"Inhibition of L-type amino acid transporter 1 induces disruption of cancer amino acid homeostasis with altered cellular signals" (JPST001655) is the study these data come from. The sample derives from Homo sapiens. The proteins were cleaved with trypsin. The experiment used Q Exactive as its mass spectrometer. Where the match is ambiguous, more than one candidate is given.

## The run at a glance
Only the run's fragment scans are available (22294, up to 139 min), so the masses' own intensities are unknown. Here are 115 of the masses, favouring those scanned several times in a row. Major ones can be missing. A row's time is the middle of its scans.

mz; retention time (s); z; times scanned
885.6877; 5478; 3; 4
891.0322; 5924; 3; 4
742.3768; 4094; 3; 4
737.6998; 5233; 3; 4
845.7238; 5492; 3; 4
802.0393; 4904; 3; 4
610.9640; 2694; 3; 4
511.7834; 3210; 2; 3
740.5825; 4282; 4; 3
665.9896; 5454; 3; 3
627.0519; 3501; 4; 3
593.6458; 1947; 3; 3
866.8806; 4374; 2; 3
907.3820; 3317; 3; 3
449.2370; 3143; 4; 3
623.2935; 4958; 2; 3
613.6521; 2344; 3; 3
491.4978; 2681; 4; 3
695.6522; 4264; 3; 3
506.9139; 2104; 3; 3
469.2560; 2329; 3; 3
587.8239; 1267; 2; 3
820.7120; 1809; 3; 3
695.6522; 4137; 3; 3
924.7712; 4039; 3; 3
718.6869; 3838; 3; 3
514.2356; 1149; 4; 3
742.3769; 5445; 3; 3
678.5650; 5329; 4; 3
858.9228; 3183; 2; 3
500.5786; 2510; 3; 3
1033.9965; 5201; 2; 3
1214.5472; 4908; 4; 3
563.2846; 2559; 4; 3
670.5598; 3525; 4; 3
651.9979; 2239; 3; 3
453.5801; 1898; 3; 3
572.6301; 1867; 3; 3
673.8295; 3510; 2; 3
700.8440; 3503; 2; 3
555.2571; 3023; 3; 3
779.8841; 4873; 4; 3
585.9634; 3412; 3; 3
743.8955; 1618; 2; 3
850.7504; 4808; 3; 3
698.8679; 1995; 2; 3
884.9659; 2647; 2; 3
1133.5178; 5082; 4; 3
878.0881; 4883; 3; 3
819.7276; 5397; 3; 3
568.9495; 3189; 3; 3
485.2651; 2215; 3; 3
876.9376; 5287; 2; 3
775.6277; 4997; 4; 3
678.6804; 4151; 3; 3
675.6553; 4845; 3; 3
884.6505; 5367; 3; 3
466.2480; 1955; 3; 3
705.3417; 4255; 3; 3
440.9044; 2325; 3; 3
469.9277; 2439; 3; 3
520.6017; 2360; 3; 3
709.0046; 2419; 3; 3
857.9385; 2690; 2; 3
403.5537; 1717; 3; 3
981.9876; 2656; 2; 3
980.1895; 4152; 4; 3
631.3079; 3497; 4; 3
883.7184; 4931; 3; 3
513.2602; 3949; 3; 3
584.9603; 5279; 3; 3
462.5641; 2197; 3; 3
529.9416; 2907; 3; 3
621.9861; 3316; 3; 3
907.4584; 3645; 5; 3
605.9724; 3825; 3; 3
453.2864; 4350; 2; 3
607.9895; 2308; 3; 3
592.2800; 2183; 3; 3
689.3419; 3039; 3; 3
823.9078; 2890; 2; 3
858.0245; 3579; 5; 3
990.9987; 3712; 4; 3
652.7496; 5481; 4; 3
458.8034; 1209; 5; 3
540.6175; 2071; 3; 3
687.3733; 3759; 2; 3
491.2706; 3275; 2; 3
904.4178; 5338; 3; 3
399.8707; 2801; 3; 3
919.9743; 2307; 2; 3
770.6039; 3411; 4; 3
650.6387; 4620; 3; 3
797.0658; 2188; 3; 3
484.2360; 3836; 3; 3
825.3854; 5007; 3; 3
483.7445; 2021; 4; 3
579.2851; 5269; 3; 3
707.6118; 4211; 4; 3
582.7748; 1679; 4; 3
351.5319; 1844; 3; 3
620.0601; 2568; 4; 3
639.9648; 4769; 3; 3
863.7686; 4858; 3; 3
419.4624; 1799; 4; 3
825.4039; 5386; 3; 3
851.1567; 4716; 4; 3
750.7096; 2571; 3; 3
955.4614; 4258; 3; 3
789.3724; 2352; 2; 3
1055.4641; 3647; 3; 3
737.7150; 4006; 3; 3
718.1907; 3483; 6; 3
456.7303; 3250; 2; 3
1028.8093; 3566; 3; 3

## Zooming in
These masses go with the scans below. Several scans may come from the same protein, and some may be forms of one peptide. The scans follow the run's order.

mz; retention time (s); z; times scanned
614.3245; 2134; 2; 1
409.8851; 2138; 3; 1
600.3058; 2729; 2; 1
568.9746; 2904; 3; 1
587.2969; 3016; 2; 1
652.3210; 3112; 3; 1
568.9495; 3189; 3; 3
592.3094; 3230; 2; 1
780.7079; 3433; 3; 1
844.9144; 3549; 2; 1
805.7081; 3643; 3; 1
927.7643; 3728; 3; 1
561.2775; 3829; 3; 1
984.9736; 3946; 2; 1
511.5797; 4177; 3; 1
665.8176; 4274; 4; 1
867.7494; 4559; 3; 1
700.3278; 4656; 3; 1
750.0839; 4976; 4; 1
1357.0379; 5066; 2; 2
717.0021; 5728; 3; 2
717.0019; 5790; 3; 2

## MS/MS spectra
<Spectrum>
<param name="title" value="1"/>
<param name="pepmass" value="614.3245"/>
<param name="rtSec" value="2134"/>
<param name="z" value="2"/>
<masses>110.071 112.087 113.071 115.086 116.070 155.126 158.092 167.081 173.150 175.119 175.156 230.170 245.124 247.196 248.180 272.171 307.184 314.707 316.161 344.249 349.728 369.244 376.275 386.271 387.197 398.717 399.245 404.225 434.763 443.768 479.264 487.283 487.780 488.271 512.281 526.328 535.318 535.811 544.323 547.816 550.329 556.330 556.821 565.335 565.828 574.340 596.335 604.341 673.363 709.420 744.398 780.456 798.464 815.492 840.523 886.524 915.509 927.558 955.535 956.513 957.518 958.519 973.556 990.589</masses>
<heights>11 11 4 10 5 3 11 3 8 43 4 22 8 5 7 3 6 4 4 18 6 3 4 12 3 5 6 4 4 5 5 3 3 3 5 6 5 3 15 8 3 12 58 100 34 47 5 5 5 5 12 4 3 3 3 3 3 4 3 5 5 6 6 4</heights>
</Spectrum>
Top candidate: (tmt)-RAS(ph)SIAASR, 98%
Source protein: Tetratricopeptide repeat protein 7A (TTC7A, Q9ULT0)
Fragment assignments:
112.087,imm(R-NH3)
158.092,y1-NH3
175.119,y1
230.170,tag ion
245.124,y2-NH3
307.184,b4-H3PO4^2
316.161,y3-NH3
386.271,b1
387.197,y4-NH3
399.245,b6-H3PO4^2
404.225,y4
434.763,b7-H3PO4^2
526.328,b3-H3PO4
565.335,precursor-H3PO4^2
604.341,y6
673.363,y7-H3PO4
744.398,y8-H3PO4
955.535,b8-H3PO4

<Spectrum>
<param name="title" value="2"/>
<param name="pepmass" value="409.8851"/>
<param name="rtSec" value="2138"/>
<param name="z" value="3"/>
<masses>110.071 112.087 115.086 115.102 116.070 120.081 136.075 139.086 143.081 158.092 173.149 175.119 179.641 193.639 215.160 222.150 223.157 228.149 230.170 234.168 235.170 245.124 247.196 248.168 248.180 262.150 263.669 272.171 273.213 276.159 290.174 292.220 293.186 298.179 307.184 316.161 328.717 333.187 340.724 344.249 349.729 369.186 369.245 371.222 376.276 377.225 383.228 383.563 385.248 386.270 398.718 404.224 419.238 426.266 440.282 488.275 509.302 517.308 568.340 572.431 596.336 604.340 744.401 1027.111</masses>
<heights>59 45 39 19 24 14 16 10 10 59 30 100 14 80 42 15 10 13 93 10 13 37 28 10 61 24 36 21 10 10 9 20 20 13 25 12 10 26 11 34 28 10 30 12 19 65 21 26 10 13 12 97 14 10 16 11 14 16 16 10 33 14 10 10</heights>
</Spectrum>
Same neutral mass as scan 1, in a different charge state and at about the same time. Recurring here: that scan's b1, y1, y4 and y6.
Top candidate: (tmt)-RAS(ph)SIAASR, 99%
Source protein: Tetratricopeptide repeat protein 7A (TTC7A, Q9ULT0)
Fragment assignments:
112.087,imm(R-NH3)
158.092,y1-NH3
175.119,y1
193.639,b1^2
230.170,tag ion
245.124,y2-NH3
262.150,y2
263.669,b3-H3PO4^2
307.184,b4-H3PO4^2
316.161,y3-NH3
333.187,y3
377.225,precursor-H3PO4^3
386.270,b1
404.224,y4
440.282,b2-NH3
517.308,y5
604.340,y6
744.401,y8-H3PO4

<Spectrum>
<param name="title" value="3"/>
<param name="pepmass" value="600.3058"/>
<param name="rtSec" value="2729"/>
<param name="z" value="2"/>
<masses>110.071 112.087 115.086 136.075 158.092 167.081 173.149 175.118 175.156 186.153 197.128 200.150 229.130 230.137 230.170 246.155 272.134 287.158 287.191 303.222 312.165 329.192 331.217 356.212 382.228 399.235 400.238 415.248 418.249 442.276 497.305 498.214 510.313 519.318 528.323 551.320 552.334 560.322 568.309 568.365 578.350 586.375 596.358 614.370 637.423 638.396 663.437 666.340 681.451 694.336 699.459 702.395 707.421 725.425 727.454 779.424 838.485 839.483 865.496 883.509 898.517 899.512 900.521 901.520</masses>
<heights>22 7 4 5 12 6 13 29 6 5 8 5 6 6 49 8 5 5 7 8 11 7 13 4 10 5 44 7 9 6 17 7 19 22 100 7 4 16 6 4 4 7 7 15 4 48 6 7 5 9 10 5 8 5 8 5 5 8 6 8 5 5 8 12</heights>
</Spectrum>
Top candidate: (tmt)-TS(ph)PVIM(ox)AR, 99%
Source protein: Rho guanine nucleotide exchange factor 11 (ARHGEF11, O15085)
Fragment assignments:
112.087,imm(R-NH3)
158.092,y1-NH3
175.118,y1
229.130,y2-NH3
230.170,tag ion
246.155,y2
303.222,a1
329.192,y3-CH4SO
331.217,b1
400.238,b2-H3PO4
442.276,y4-CH4SO
498.214,b2
551.320,precursor-H3PO4^2
568.309,precursor-CH4SO^2
596.358,b4-H3PO4
638.396,y6-CH4SO
666.340,a4
694.336,b4
702.395,y6

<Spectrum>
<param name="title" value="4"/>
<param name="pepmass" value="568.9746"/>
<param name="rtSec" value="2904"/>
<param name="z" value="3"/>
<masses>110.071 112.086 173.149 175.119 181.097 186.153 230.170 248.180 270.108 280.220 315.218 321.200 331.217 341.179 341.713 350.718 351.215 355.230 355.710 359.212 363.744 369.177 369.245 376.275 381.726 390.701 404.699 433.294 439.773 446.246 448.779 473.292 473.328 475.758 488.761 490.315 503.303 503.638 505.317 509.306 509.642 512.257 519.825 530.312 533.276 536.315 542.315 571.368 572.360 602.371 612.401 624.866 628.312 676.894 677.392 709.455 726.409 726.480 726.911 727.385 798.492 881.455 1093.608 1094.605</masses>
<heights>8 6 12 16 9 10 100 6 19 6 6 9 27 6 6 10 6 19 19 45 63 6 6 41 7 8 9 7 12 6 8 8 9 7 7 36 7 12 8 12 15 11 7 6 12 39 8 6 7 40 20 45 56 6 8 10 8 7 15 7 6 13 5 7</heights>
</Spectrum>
Top candidate: (tmt)-EPGDVAT(ph)PPRK(tmt), 99%
Source protein: Origin recognition complex subunit 6 (ORC6, Q9Y5N6)
Fragment assignments:
112.086,imm(R-NH3)
230.170,tag ion
270.108,int PGD
315.218,y3^2
331.217,a1
351.215,int PPR
355.230,y4-NH3^2
359.212,b1
363.744,y4^2
369.177,int PGDV
376.275,y1
490.315,y7-H3PO4^2
536.315,precursor-H3PO4^3
612.401,y3-NH3
624.866,y10-H3PO4^2
628.312,b4
709.455,y4-NH3
726.480,y4
727.385,b5
881.455,b7-H3PO4

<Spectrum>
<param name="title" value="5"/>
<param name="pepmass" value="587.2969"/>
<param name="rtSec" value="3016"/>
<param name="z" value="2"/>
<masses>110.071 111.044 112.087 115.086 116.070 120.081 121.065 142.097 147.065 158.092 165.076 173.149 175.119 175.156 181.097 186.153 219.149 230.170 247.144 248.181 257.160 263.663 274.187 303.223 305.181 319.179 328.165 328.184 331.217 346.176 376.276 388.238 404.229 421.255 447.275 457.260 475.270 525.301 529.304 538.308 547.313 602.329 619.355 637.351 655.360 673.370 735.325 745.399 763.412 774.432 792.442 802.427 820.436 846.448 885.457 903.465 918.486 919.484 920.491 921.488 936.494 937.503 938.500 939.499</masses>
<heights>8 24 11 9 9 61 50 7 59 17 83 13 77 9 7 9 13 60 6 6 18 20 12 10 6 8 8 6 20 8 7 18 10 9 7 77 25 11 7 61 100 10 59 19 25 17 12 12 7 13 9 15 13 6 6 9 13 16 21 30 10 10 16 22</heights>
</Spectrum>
Top candidate: (tmt)-TGS(ph)PTFVR, 99%
Source protein: Histone lysine demethylase PHF8 (PHF8, Q9UPP1)
Fragment assignments:
112.087,imm(R-NH3)
120.081,imm(F)
158.092,y1-NH3
175.119,y1
230.170,tag ion
257.160,y2-NH3
274.187,y2
303.223,a1
328.165,int PTF-H2O
331.217,b1
346.176,int PTF
388.238,b2
404.229,y3-NH3
421.255,y3
457.260,b3-H3PO4
538.308,precursor-H3PO4^2
602.329,y5-NH3
619.355,y5
655.360,b5-H3PO4
735.325,b5-H2O
745.399,y7-H3PO4
802.427,b6-H3PO4

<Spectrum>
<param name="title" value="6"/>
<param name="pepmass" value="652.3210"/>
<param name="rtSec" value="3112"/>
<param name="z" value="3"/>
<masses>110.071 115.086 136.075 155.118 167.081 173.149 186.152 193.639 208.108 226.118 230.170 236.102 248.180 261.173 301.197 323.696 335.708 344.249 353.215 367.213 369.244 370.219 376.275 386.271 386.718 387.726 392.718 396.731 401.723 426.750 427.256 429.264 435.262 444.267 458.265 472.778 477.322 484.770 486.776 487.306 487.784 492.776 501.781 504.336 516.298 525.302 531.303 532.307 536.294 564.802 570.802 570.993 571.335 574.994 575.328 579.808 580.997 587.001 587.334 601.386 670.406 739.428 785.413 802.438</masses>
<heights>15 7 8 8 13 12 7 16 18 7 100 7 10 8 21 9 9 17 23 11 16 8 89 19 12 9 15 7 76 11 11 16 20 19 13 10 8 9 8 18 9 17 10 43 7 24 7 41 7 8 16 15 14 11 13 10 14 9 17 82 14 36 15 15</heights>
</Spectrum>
Top candidate: (tmt)-RYPSS(ph)ISSS(ph)PQK(tmt), 90%
Source protein: Ubiquitin-associated protein 2-like (UBAP2L, Q14157)
Fragment assignments:
136.075,imm(Y)
193.639,b1^2
226.118,int PQ
230.170,tag ion
301.197,y3^2
323.696,b3^2
335.708,y4-H3PO4^2
367.213,b4^2
376.275,y1
386.271,b1
401.723,b5-H3PO4^2
458.265,b6-H3PO4^2
487.306,y2-NH3
501.781,b7-H3PO4^2
504.336,y2
532.307,b2-NH3
601.386,y3
670.406,y4-H3PO4
802.438,b5-H3PO4

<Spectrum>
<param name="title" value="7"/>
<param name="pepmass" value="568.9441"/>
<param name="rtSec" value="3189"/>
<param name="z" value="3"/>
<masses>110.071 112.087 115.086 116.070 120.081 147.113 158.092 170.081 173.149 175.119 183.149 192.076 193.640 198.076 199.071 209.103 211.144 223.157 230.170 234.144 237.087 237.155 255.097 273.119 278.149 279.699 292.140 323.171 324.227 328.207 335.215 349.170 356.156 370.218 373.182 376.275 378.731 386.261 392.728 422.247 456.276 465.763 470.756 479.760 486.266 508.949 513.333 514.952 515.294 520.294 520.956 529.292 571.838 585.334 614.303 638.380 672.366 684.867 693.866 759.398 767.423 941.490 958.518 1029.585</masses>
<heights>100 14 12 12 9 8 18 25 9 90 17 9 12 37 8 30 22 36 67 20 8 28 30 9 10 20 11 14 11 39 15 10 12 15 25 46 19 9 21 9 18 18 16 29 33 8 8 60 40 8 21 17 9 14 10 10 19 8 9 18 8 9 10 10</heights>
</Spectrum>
Top candidate: (tmt)-RSLS(ph)ESSVIM(ox)DR, 95%
Source protein: Zinc finger protein 106 (ZNF106, Q9H2Y7)
Fragment assignments:
112.087,imm(R-NH3)
158.092,y1-NH3
175.119,y1
193.640,b1^2
230.170,tag ion
237.155,b2^2
273.119,y2-NH3
328.207,b4-H3PO4^2
373.182,y3-CH4SO
392.728,b5-H3PO4^2
456.276,b2-NH3
479.760,b7-H3PO4^2
486.266,y4-CH4SO
529.292,b8-H3PO4^2
585.334,y5-CH4SO
672.366,y6-CH4SO
759.398,y7-CH4SO
958.518,b7-H3PO4

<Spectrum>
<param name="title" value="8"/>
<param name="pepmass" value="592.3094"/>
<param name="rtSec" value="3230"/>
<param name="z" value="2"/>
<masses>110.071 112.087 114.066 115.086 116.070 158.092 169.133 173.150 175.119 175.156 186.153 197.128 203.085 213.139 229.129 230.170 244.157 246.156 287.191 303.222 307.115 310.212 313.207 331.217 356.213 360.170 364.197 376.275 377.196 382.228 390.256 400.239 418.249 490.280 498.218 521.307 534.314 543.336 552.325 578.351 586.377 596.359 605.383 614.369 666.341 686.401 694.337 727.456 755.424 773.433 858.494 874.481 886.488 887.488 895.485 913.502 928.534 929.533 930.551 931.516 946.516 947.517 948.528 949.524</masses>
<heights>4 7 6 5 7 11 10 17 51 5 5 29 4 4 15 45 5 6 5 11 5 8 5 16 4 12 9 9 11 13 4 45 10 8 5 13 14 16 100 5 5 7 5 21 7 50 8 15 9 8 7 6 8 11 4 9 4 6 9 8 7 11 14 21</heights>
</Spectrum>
Compared with scan 3, the neutral mass is about 15.99 Da lighter. Recurring here: that scan's b1, b2, b4, y1 and y2. Shifted by that mass: that scan's y6 to 686.401.
Top candidate: (tmt)-TS(ph)PVIMAR, 98%
Source protein: Rho guanine nucleotide exchange factor 11 (ARHGEF11, O15085)
Fragment assignments:
112.087,imm(R-NH3)
158.092,y1-NH3
175.119,y1
229.129,y2-NH3
230.170,tag ion
246.156,y2
303.222,a1
310.212,int PVI
331.217,b1
360.170,y3-NH3
377.196,y3
400.239,b2-H3PO4
490.280,y4
498.218,b2
596.359,b4-H3PO4
666.341,a4
686.401,y6
694.337,b4
755.424,y7-H3PO4

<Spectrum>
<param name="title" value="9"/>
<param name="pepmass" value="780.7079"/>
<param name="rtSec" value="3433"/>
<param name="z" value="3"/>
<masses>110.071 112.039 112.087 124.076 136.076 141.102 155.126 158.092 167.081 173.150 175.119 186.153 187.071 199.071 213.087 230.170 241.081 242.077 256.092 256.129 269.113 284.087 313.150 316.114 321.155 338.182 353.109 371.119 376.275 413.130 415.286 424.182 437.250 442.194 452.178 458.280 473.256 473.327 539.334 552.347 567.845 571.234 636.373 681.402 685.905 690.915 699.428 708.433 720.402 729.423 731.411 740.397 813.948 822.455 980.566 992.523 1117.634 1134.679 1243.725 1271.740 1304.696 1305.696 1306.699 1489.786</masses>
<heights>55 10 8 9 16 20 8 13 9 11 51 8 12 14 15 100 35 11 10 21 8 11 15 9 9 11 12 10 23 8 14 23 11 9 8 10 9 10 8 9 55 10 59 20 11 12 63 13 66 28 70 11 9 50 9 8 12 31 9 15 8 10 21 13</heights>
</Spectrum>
Top candidate: (ac)-SEGDS(ph)VGESVHGK(tmt)PSVVYR, 90%; or (ac)-S(ph)EGDSVGESVHGK(tmt)PSVVYR, 10%
Source protein: Protein RER1 (RER1, O15258)
Fragment assignments for the first candidate:
110.071,imm(H)
112.087,imm(R-NH3)
136.076,imm(Y)
158.092,y1-NH3
175.119,y1
187.071,int EG
230.170,tag ion
241.081,b2-H2O
316.114,b3
321.155,y2-NH3
338.182,y2
413.130,b4-H2O
415.286,int GK(tmt)
437.250,y3
539.334,y7^2
552.347,int HGK(tmt)
567.845,y8^2
636.373,y9^2
685.905,y10^2
720.402,y6
729.423,y11^2
813.948,y13-NH3^2
822.455,y13^2
992.523,y17-H3PO4^2
1134.679,y8
1271.740,y9

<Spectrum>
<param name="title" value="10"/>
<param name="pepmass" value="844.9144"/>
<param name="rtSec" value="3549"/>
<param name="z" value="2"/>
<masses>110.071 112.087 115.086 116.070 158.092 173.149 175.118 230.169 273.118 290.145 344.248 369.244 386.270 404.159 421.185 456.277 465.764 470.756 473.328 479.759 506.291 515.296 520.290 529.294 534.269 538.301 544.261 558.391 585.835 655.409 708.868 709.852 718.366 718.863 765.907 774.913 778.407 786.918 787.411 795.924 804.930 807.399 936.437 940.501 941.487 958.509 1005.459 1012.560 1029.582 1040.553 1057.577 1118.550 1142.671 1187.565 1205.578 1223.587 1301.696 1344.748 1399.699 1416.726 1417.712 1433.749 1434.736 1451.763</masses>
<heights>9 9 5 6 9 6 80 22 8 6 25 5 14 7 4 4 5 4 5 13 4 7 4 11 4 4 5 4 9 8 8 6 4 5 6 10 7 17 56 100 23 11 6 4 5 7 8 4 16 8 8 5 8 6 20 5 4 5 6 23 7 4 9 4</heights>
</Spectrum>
Top candidate: (tmt)-RSLS(ph)ESSVIMDR, 98%
Source protein: Zinc finger protein 106 (ZNF106, Q9H2Y7)
Fragment assignments:
112.087,imm(R-NH3)
158.092,y1-NH3
175.118,y1
230.169,tag ion
273.118,y2-NH3
290.145,y2
386.270,b1
404.159,y3-NH3
421.185,y3
456.277,b2-NH3
479.759,b7-H3PO4^2
529.294,b8-H3PO4^2
534.269,y4
558.391,a3
585.835,b9-H3PO4^2
655.409,b4-H3PO4
708.868,b11-H3PO4^2
795.924,precursor-H3PO4^2
807.399,y7
936.437,y8
958.509,b7-H3PO4
1005.459,y9-H3PO4
1057.577,b8-H3PO4
1118.550,y10-H3PO4
1205.578,y11-H3PO4
1301.696,b10-H3PO4
1416.726,b11-H3PO4

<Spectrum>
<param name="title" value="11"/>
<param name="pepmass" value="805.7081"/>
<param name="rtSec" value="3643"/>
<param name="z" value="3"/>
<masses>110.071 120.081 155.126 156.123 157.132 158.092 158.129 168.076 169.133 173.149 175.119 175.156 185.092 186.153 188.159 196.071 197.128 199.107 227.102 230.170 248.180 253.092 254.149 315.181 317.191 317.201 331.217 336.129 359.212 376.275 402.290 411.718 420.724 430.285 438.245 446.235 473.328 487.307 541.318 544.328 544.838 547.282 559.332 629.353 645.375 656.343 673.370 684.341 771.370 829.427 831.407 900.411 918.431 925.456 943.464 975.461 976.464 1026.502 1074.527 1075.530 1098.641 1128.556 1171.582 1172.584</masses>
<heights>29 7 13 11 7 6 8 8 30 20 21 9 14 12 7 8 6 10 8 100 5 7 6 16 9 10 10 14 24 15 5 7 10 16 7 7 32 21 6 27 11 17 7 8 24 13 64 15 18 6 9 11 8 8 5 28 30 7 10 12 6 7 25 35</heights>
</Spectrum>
Top candidate: (tmt)-SLGGESS(ph)GGTTPVGSFHTEAAR isolated at M+1, 55%; or (tmt)-SLGGES(ph)SGGTTPVGSFHTEAAR isolated at M+1, 20%; or (tmt)-SLGGESSGGTT(ph)PVGSFHTEAAR isolated at M+1, 20%
Source protein: Rho guanine nucleotide exchange factor 11 (ARHGEF11, O15085)
Fragment assignments for the first candidate:
110.071,imm(H)
120.081,imm(F)
158.092,y1-NH3
175.119,y1
230.170,tag ion
254.149,int PVG
317.191,y3
317.201,b1
402.290,a2
430.285,b2
446.235,y4
487.307,b3
544.328,b4
547.282,y5
645.375,a5
673.370,b5
684.341,y6
829.427,b7-H3PO4
831.407,y7
943.464,b9-H3PO4
975.461,y9
976.464,y9 M+1
1074.527,y10
1075.530,y10 M+1
1171.582,y11
1172.584,y11 M+1

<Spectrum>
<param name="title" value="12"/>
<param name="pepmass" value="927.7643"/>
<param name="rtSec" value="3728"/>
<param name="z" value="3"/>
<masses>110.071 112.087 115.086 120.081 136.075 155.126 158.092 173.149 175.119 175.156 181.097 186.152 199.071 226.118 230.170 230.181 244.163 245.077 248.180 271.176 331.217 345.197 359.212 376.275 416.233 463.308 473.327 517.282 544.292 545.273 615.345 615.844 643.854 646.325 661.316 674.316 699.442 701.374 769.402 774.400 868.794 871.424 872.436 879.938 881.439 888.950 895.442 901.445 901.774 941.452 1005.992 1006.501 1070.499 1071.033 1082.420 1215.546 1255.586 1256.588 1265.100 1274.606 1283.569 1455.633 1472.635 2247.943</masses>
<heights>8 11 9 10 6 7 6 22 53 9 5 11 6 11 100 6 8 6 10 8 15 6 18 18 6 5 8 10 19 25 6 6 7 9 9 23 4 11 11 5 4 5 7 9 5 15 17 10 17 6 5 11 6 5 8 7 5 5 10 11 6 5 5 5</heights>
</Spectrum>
Top candidate: (tmt)-EGEEPTK(tmt)GNSGS(ph)EAC(cam)TSSFLR, 70%; or (tmt)-EGEEPTK(tmt)GNS(ph)GSEAC(cam)TSSFLR, 25%
Source protein: Zinc finger protein 106 (ZNF106, Q9H2Y7)
Fragment assignments for the first candidate:
112.087,imm(R-NH3)
120.081,imm(F)
158.092,y1-NH3
175.119,y1
230.170,tag ion
271.176,y2-NH3
331.217,a1
359.212,b1
416.233,b2
517.282,a3
545.273,b3
615.345,b7^2
615.844,b7^2 M+1
643.854,b8^2
646.325,a4
674.316,b4
872.436,b6
941.452,y8
1070.499,y9
1283.569,y12-H3PO4

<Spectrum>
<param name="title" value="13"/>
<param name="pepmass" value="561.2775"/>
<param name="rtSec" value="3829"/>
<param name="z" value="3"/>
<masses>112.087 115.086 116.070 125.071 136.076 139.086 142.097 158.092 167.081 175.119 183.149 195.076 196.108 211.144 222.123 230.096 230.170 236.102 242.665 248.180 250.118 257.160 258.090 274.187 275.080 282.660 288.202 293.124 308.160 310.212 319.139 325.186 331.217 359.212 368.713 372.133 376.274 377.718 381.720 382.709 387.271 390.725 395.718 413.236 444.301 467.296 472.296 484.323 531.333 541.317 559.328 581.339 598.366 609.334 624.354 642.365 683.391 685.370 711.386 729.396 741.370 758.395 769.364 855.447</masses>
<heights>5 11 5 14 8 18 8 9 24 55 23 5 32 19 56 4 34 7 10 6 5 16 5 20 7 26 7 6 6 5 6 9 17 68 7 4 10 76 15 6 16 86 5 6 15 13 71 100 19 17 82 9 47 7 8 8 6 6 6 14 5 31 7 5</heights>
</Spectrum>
Top candidate: (tmt)-ELSTS(ph)PC(cam)NPIVR, 90%; or (tmt)-ELST(ph)SPC(cam)NPIVR, 10%
Source protein: Zinc finger protein 106 (ZNF106, Q9H2Y7)
Fragment assignments for the first candidate:
112.087,imm(R-NH3)
158.092,y1-NH3
175.119,y1
183.149,int PI-CO
211.144,int PI
230.096,int PC(cam)-CO
230.170,tag ion
242.665,y4^2
257.160,y2-NH3
258.090,int PC(cam)
274.187,y2
275.080,int C(cam)N
310.212,int PIV
325.186,int NPI
331.217,a1
359.212,b1
372.133,int PC(cam)N
387.271,y3
444.301,a2
467.296,y4-NH3
472.296,b2
484.323,y4
531.333,a3
541.317,b3-H2O
559.328,b3
581.339,y5-NH3
598.366,y5
642.365,b4-H2O
729.396,b5-H3PO4
741.370,y6-NH3
758.395,y6
855.447,y7

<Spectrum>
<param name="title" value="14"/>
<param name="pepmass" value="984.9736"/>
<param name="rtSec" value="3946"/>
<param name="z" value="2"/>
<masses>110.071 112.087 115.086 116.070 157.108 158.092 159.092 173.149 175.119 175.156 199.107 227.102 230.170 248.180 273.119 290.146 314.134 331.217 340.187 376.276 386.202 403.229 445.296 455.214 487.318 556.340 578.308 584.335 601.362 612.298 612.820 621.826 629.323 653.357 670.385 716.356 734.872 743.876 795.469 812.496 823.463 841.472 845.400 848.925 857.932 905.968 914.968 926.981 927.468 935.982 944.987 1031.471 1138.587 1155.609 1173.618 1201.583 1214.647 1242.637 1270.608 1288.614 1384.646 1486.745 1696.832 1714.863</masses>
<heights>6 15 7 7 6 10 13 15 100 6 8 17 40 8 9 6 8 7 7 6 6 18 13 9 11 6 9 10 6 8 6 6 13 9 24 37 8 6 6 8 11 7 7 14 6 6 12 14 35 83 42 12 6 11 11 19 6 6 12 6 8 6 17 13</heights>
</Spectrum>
Top candidate: (tmt)-TRNS(ph)GIWESPELDR, 99%
Source protein: Rho guanine nucleotide exchange factor 11 (ARHGEF11, O15085)
Fragment assignments:
112.087,imm(R-NH3)
157.108,y1-H2O
158.092,y1-NH3
159.092,imm(W)
175.119,y1
199.107,int PE-CO
227.102,int PE
230.170,tag ion
273.119,y2-NH3
290.146,y2
314.134,int ESP
331.217,b1
340.187,int PEL
386.202,y3-NH3
403.229,y3
455.214,int PELD
487.318,b2
578.308,b8-H3PO4^2
584.335,b3-NH3
601.362,b3
612.298,y5-NH3
621.826,b9-H3PO4^2
629.323,y5
670.385,b4-H3PO4
716.356,y6
734.872,b11-H3PO4^2
845.400,y7
848.925,b13-H3PO4^2
935.982,precursor-H3PO4^2
1031.471,y8
1155.609,b8-H3PO4
1201.583,y10
1242.637,b9-H3PO4
1270.608,y11-H3PO4
1384.646,y12-H3PO4
1696.832,b13-H3PO4

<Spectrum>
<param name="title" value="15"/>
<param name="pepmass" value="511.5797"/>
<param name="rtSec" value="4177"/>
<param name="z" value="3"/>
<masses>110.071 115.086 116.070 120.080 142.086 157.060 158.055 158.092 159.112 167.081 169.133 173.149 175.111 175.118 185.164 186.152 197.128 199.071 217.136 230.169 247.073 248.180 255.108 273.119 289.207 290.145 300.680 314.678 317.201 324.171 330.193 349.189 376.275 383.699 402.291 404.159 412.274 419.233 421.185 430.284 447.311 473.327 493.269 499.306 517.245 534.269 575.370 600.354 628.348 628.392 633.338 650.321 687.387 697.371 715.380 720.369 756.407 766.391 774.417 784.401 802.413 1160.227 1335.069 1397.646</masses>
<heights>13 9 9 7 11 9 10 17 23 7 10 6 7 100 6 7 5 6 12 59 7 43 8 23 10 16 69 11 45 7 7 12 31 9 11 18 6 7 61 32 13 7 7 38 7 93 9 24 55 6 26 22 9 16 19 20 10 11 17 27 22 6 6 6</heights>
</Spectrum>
Against scan 10, the neutral mass is about 156.10 Da lighter. Shared peaks include scan 10's y1, y2, y3 and y4.
Top candidate: (tmt)-SLS(ph)ESSVIMDR, 98%
Source protein: Zinc finger protein 106 (ZNF106, Q9H2Y7)
Fragment assignments:
158.092,y1-NH3
175.118,y1
230.169,tag ion
247.073,int MD
273.119,y2-NH3
289.207,a1
290.145,y2
317.201,b1
402.291,a2
404.159,y3-NH3
412.274,b2-H2O
421.185,y3
430.284,b2
499.306,b3-H3PO4
517.245,y4-NH3
534.269,y4
628.348,b4-H3PO4
633.338,y5
715.380,b5-H3PO4
720.369,y6
802.413,b6-H3PO4

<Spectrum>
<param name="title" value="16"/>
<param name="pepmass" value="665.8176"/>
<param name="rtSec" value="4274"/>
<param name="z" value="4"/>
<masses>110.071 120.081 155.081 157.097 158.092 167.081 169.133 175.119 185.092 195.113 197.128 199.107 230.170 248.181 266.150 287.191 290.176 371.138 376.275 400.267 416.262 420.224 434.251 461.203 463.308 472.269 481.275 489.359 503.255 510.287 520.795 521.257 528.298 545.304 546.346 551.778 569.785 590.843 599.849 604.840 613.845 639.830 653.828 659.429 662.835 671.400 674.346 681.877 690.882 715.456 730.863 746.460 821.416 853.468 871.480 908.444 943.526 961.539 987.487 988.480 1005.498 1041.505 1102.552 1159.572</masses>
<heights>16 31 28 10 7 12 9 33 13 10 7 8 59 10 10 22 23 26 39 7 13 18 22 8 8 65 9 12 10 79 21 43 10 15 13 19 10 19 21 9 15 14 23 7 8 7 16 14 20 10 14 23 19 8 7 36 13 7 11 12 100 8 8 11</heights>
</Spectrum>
Top candidate: (tmt)-GPGS(ph)PPRT(ph)PPAPGPPSFEEQLR, 99%
Source protein: Ankyrin repeat domain-containing protein 13D (ANKRD13D, Q6ZTN6)
Fragment assignments:
120.081,imm(F)
155.081,int PG
157.097,int PS-CO
158.092,y1-NH3
167.081,int PS-H2O
175.119,y1
185.092,int PS
195.113,int PP
230.170,tag ion
266.150,int PPA
287.191,b1
416.262,y3
420.224,int PPAPG
461.203,int PSFE
503.255,y8^2
510.287,b4-H3PO4
521.257,b8-H3PO4^2
545.304,y4
551.778,y9^2
569.785,b9-H3PO4^2
653.828,b11-H3PO4^2
674.346,y5
730.863,b13-H3PO4^2
821.416,y6
908.444,y7
987.487,y8-H2O
988.480,y8-NH3
1005.498,y8
1041.505,b8-H3PO4
1102.552,y9
1159.572,y10

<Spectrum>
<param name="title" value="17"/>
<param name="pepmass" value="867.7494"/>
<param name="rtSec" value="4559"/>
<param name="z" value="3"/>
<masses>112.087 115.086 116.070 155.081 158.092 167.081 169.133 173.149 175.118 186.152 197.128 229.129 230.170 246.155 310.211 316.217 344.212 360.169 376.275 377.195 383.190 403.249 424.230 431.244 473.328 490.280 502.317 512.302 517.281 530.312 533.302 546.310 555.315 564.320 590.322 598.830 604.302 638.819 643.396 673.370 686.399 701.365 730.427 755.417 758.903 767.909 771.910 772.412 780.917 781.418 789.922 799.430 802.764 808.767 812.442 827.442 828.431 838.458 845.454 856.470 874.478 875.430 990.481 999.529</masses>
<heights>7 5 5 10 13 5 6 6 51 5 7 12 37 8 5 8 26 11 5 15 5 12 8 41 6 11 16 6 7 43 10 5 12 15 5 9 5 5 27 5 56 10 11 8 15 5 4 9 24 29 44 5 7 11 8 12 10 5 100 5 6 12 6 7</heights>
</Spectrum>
Relative to scan 8, the neutral mass is about 1417.62 Da heavier. Recurring here: scan 8's y1, y2, y3, y4 and y6.
Top candidate: (tmt)-NSVLSDPGLDS(ph)PRTS(ph)PVIMAR, 95%
Source protein: Rho guanine nucleotide exchange factor 11 (ARHGEF11, O15085)
Fragment assignments:
112.087,imm(R-NH3)
155.081,int PG
158.092,y1-NH3
169.133,int PV-CO
175.118,y1
197.128,int PV
229.129,y2-NH3
230.170,tag ion
246.155,y2
310.211,int PVI
316.217,a1
344.212,b1
360.169,y3-NH3
377.195,y3
383.190,int DPGL
403.249,a2
431.244,b2
490.280,y4
502.317,a3
512.302,b3-H2O
530.312,b3
555.315,y10-H3PO4^2
604.302,y10^2
638.819,y11-H3PO4^2
643.396,b4
686.399,y6
730.427,b5
755.417,y7-H3PO4
827.442,b6-H2O
828.431,b6-NH3
845.454,b6
856.470,y8-H3PO4
999.529,b8

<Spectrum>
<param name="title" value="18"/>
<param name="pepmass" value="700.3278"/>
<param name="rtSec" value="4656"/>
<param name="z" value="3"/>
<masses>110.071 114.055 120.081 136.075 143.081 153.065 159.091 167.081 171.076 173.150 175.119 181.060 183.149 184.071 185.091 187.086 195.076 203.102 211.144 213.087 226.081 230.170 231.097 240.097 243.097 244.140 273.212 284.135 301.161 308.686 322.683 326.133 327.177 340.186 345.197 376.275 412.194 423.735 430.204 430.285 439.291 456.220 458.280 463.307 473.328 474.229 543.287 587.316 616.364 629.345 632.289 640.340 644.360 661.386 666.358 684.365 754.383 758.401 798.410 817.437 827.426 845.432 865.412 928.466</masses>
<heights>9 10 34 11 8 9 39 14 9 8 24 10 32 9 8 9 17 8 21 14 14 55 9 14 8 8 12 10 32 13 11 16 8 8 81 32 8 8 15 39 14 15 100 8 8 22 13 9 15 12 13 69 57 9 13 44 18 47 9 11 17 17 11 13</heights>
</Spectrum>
Top candidate: (tmt)-DIWNSTEQNPLETS(ph)R, 90%; or (tmt)-DIWNSTEQNPLET(ph)SR, 5%
Source protein: Zinc finger protein 106 (ZNF106, Q9H2Y7)
Fragment assignments for the first candidate:
159.091,imm(W)
175.119,y1
183.149,int PL-CO
203.102,int TE-CO
211.144,int PL
213.087,int TE-H2O
230.170,tag ion
231.097,int TE
244.140,y2-H3PO4
340.186,int PLE
345.197,b1
430.285,a2
458.280,b2
474.229,y4-H3PO4
587.316,y5-H3PO4
616.364,a3
644.360,b3
684.365,y6-H3PO4
758.401,b4
798.410,y7-H3PO4
817.437,a5
827.426,b5-H2O
845.432,b5
928.466,b6-H2O

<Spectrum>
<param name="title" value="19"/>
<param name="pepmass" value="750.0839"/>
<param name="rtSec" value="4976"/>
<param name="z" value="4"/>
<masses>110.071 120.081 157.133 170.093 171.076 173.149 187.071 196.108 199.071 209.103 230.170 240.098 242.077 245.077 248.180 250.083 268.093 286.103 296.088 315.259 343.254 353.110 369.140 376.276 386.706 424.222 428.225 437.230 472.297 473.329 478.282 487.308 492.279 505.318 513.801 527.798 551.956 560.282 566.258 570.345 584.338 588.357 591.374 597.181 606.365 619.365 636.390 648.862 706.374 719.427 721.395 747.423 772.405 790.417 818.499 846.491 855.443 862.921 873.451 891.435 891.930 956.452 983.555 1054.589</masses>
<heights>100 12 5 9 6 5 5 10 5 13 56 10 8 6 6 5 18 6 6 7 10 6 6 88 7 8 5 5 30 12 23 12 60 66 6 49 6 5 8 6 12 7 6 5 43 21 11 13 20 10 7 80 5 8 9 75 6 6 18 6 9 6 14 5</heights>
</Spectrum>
Top candidate: (tmt)-IEFQVHALEDES(ph)DGETS(ph)DTEK(tmt), 65%; or (tmt)-IEFQVHALEDES(ph)DGET(ph)SDTEK(tmt), 20%; or (tmt)-IEFQVHALEDESDGET(ph)S(ph)DTEK(tmt), 10%
Source protein: Zinc finger protein 106 (ZNF106, Q9H2Y7)
Fragment assignments for the first candidate:
110.071,imm(H)
120.081,imm(F)
187.071,int GE
209.103,int HA
230.170,tag ion
245.077,int ED
315.259,a1
343.254,b1
376.276,y1
472.297,b2
487.308,y2-H2O
492.279,b6^2
505.318,y2
527.798,b7^2
584.338,b8^2
588.357,y3-H2O
591.374,a3
606.365,y3
619.365,b3
648.862,b9^2
706.374,b10^2
719.427,a4
721.395,y4
747.423,b4
790.417,y5-H3PO4
818.499,a5
846.491,b5
862.921,b13-H3PO4^2
891.435,b14-H3PO4^2
891.930,b14-H3PO4^2 M+1
983.555,b6
1054.589,b7

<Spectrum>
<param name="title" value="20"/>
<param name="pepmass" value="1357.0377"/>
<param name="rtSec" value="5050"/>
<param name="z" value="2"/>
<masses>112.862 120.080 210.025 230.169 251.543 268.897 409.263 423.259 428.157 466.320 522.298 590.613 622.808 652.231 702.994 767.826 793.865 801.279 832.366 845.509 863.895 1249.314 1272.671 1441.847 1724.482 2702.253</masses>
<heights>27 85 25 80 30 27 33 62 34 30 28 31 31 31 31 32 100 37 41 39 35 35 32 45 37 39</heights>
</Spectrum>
Top candidate: (tmt)-M(ox)S(ph)C(cam)PWGS(ph)YQWEPGAC(cam)PAAPR, 30%; or (tmt)-M(ox)S(ph)C(cam)PWGSY(ph)QWEPGAC(cam)PAAPR, 15%; or (tmt)-M(ox)SC(cam)PWGS(ph)Y(ph)QWEPGAC(cam)PAAPR, 10%; or none of these, 45%
Source protein: Isoform 3 of Uncharacterized protein C1orf167 (C1orf167, Q5SNV9-3), if the peptide is right
Fragment assignments for the first candidate:
230.169,tag ion
801.279,b4

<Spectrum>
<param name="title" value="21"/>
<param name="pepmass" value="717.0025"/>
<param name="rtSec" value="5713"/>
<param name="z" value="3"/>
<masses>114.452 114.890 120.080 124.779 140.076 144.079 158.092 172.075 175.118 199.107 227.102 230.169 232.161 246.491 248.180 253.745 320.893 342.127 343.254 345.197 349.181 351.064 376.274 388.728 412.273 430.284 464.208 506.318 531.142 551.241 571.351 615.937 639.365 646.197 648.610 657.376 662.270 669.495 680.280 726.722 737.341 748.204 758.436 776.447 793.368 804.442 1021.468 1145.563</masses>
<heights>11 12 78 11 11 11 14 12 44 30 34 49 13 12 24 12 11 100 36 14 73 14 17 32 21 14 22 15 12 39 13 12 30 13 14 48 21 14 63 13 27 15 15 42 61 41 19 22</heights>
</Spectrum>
Top candidate: (tmt)-LST(ph)GSFPEDLLESDSSR, 75%; or (tmt)-LSTGS(ph)FPEDLLESDSSR, 15%; or (tmt)-LS(ph)TGSFPEDLLESDSSR, 5%
Source protein: Rho guanine nucleotide exchange factor 11 (ARHGEF11, O15085)
Fragment assignments for the first candidate:
120.080,imm(F)
158.092,y1-NH3
175.118,y1
199.107,int PE-CO
227.102,int PE
230.169,tag ion
342.127,int PED
343.254,b1
349.181,y3
412.273,b2-H2O
430.284,b2
464.208,y4
551.241,y5
657.376,b5-H3PO4
662.270,y6-H2O
680.280,y6
737.341,b5-H2O
793.368,y7
804.442,b6-H3PO4
1021.468,y9
1145.563,b9-H3PO4

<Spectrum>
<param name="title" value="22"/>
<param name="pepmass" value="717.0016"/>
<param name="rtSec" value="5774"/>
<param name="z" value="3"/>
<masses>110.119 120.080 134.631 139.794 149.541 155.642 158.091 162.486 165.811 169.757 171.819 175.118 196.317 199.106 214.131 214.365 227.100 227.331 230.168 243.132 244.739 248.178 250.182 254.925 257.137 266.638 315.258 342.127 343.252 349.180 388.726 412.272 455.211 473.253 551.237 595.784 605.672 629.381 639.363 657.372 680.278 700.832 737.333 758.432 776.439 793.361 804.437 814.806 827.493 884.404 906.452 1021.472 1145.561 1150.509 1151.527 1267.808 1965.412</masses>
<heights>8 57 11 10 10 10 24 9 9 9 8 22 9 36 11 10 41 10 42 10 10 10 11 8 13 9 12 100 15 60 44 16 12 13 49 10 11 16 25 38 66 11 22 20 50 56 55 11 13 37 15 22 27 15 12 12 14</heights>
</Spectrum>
Top candidate: (tmt)-LS(ph)TGSFPEDLLESDSSR, 75%; or (tmt)-LST(ph)GSFPEDLLESDSSR, 20%
Source protein: Rho guanine nucleotide exchange factor 11 (ARHGEF11, O15085)
Fragment assignments for the first candidate:
120.080,imm(F)
158.091,y1-NH3
175.118,y1
199.106,int PE-CO
227.100,int PE
230.168,tag ion
243.132,int LE
315.258,a1
342.127,int PED
343.252,b1
349.180,y3
412.272,b2-H3PO4
455.211,int PEDL
551.237,y5
657.372,b5-H3PO4
680.278,y6
737.333,b5-H2O
793.361,y7
804.437,b6-H3PO4
884.404,b6-H2O
906.452,y8
1021.472,y9
1145.561,b9-H3PO4
1150.509,y10

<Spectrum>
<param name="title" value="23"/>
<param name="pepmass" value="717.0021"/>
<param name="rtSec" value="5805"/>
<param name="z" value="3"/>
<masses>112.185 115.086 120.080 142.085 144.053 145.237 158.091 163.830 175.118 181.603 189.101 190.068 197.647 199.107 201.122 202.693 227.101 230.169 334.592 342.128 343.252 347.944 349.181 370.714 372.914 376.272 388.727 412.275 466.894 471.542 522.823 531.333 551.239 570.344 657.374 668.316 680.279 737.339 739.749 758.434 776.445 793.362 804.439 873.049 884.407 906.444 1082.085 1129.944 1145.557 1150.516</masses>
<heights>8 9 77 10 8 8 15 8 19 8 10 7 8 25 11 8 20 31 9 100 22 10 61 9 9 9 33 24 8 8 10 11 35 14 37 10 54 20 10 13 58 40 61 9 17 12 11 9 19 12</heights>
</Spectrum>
Top candidate: (tmt)-LS(ph)TGSFPEDLLESDSSR, 85%; or (tmt)-LST(ph)GSFPEDLLESDSSR, 10%
Source protein: Rho guanine nucleotide exchange factor 11 (ARHGEF11, O15085)
Fragment assignments for the first candidate:
120.080,imm(F)
158.091,y1-NH3
175.118,y1
199.107,int PE-CO
227.101,int PE
230.169,tag ion
342.128,int PED
343.252,b1
349.181,y3
412.275,b2-H3PO4
551.239,y5
570.344,b4-H3PO4
657.374,b5-H3PO4
668.316,b4
680.279,y6
737.339,b5-H2O
793.362,y7
804.439,b6-H3PO4
884.407,b6-H2O
906.444,y8
1145.557,b9-H3PO4
1150.516,y10

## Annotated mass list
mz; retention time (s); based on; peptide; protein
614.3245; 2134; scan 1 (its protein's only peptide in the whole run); (tmt)-RAS(ph)SIAASR; TTC7A (rests on one peptide)
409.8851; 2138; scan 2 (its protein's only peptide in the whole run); (tmt)-RAS(ph)SIAASR; TTC7A (rests on one peptide)
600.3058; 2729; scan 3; (tmt)-TS(ph)PVIM(ox)AR; ARHGEF11
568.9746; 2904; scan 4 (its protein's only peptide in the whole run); (tmt)-EPGDVAT(ph)PPRK(tmt); ORC6 (rests on one peptide)
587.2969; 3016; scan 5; (tmt)-TGS(ph)PTFVR; PHF8
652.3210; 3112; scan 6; (tmt)-RYPSS(ph)ISSS(ph)PQK(tmt); UBAP2L
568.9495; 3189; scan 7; (tmt)-RSLS(ph)ESSVIM(ox)DR; ZNF106
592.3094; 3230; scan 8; (tmt)-TS(ph)PVIMAR; ARHGEF11
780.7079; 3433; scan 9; (ac)-SEGDS(ph)VGESVHGK(tmt)PSVVYR (site uncertain); RER1
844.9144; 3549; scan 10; (tmt)-RSLS(ph)ESSVIMDR; ZNF106
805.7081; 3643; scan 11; (tmt)-SLGGESS(ph)GGTTPVGSFHTEAAR isolated at M+1 (site uncertain); ARHGEF11
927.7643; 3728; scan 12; (tmt)-EGEEPTK(tmt)GNSGS(ph)EAC(cam)TSSFLR (site uncertain); ZNF106
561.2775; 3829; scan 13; (tmt)-ELSTS(ph)PC(cam)NPIVR (site uncertain); ZNF106
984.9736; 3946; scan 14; (tmt)-TRNS(ph)GIWESPELDR; ARHGEF11
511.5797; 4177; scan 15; (tmt)-SLS(ph)ESSVIMDR; ZNF106
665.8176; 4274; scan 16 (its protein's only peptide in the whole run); (tmt)-GPGS(ph)PPRT(ph)PPAPGPPSFEEQLR; ANKRD13D (rests on one peptide)
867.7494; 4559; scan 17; (tmt)-NSVLSDPGLDS(ph)PRTS(ph)PVIMAR; ARHGEF11
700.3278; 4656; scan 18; (tmt)-DIWNSTEQNPLETS(ph)R (site uncertain); ZNF106
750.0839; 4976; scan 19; (tmt)-IEFQVHALEDES(ph)DGETS(ph)DTEK(tmt) (site uncertain); ZNF106
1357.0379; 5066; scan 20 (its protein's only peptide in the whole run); (tmt)-M(ox)S(ph)C(cam)PWGS(ph)YQWEPGAC(cam)PAAPR (only a guess); C1orf167, if the peptide is right (rests on one peptide)
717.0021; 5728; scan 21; (tmt)-LST(ph)GSFPEDLLESDSSR (site uncertain); ARHGEF11
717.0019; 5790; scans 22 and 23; (tmt)-LS(ph)TGSFPEDLLESDSSR (site uncertain); ARHGEF11

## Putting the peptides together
- Scans 3, 8, 11, 14, 17, 21, 22 and 23: 5 peptides of Rho guanine nucleotide exchange factor 11 (ARHGEF11, O15085). These scans cover residues 241-261, 588-604, 1292-1305 and 1452-1473 of its 1522 residues.
- Scans 7, 10, 12, 13, 15, 18 and 19: 6 peptides of Zinc finger protein 106 (ZNF106, Q9H2Y7). These scans cover residues 579-599, 637-648, 858-869, 1293-1313 and 1455-1469 of its 1883 residues.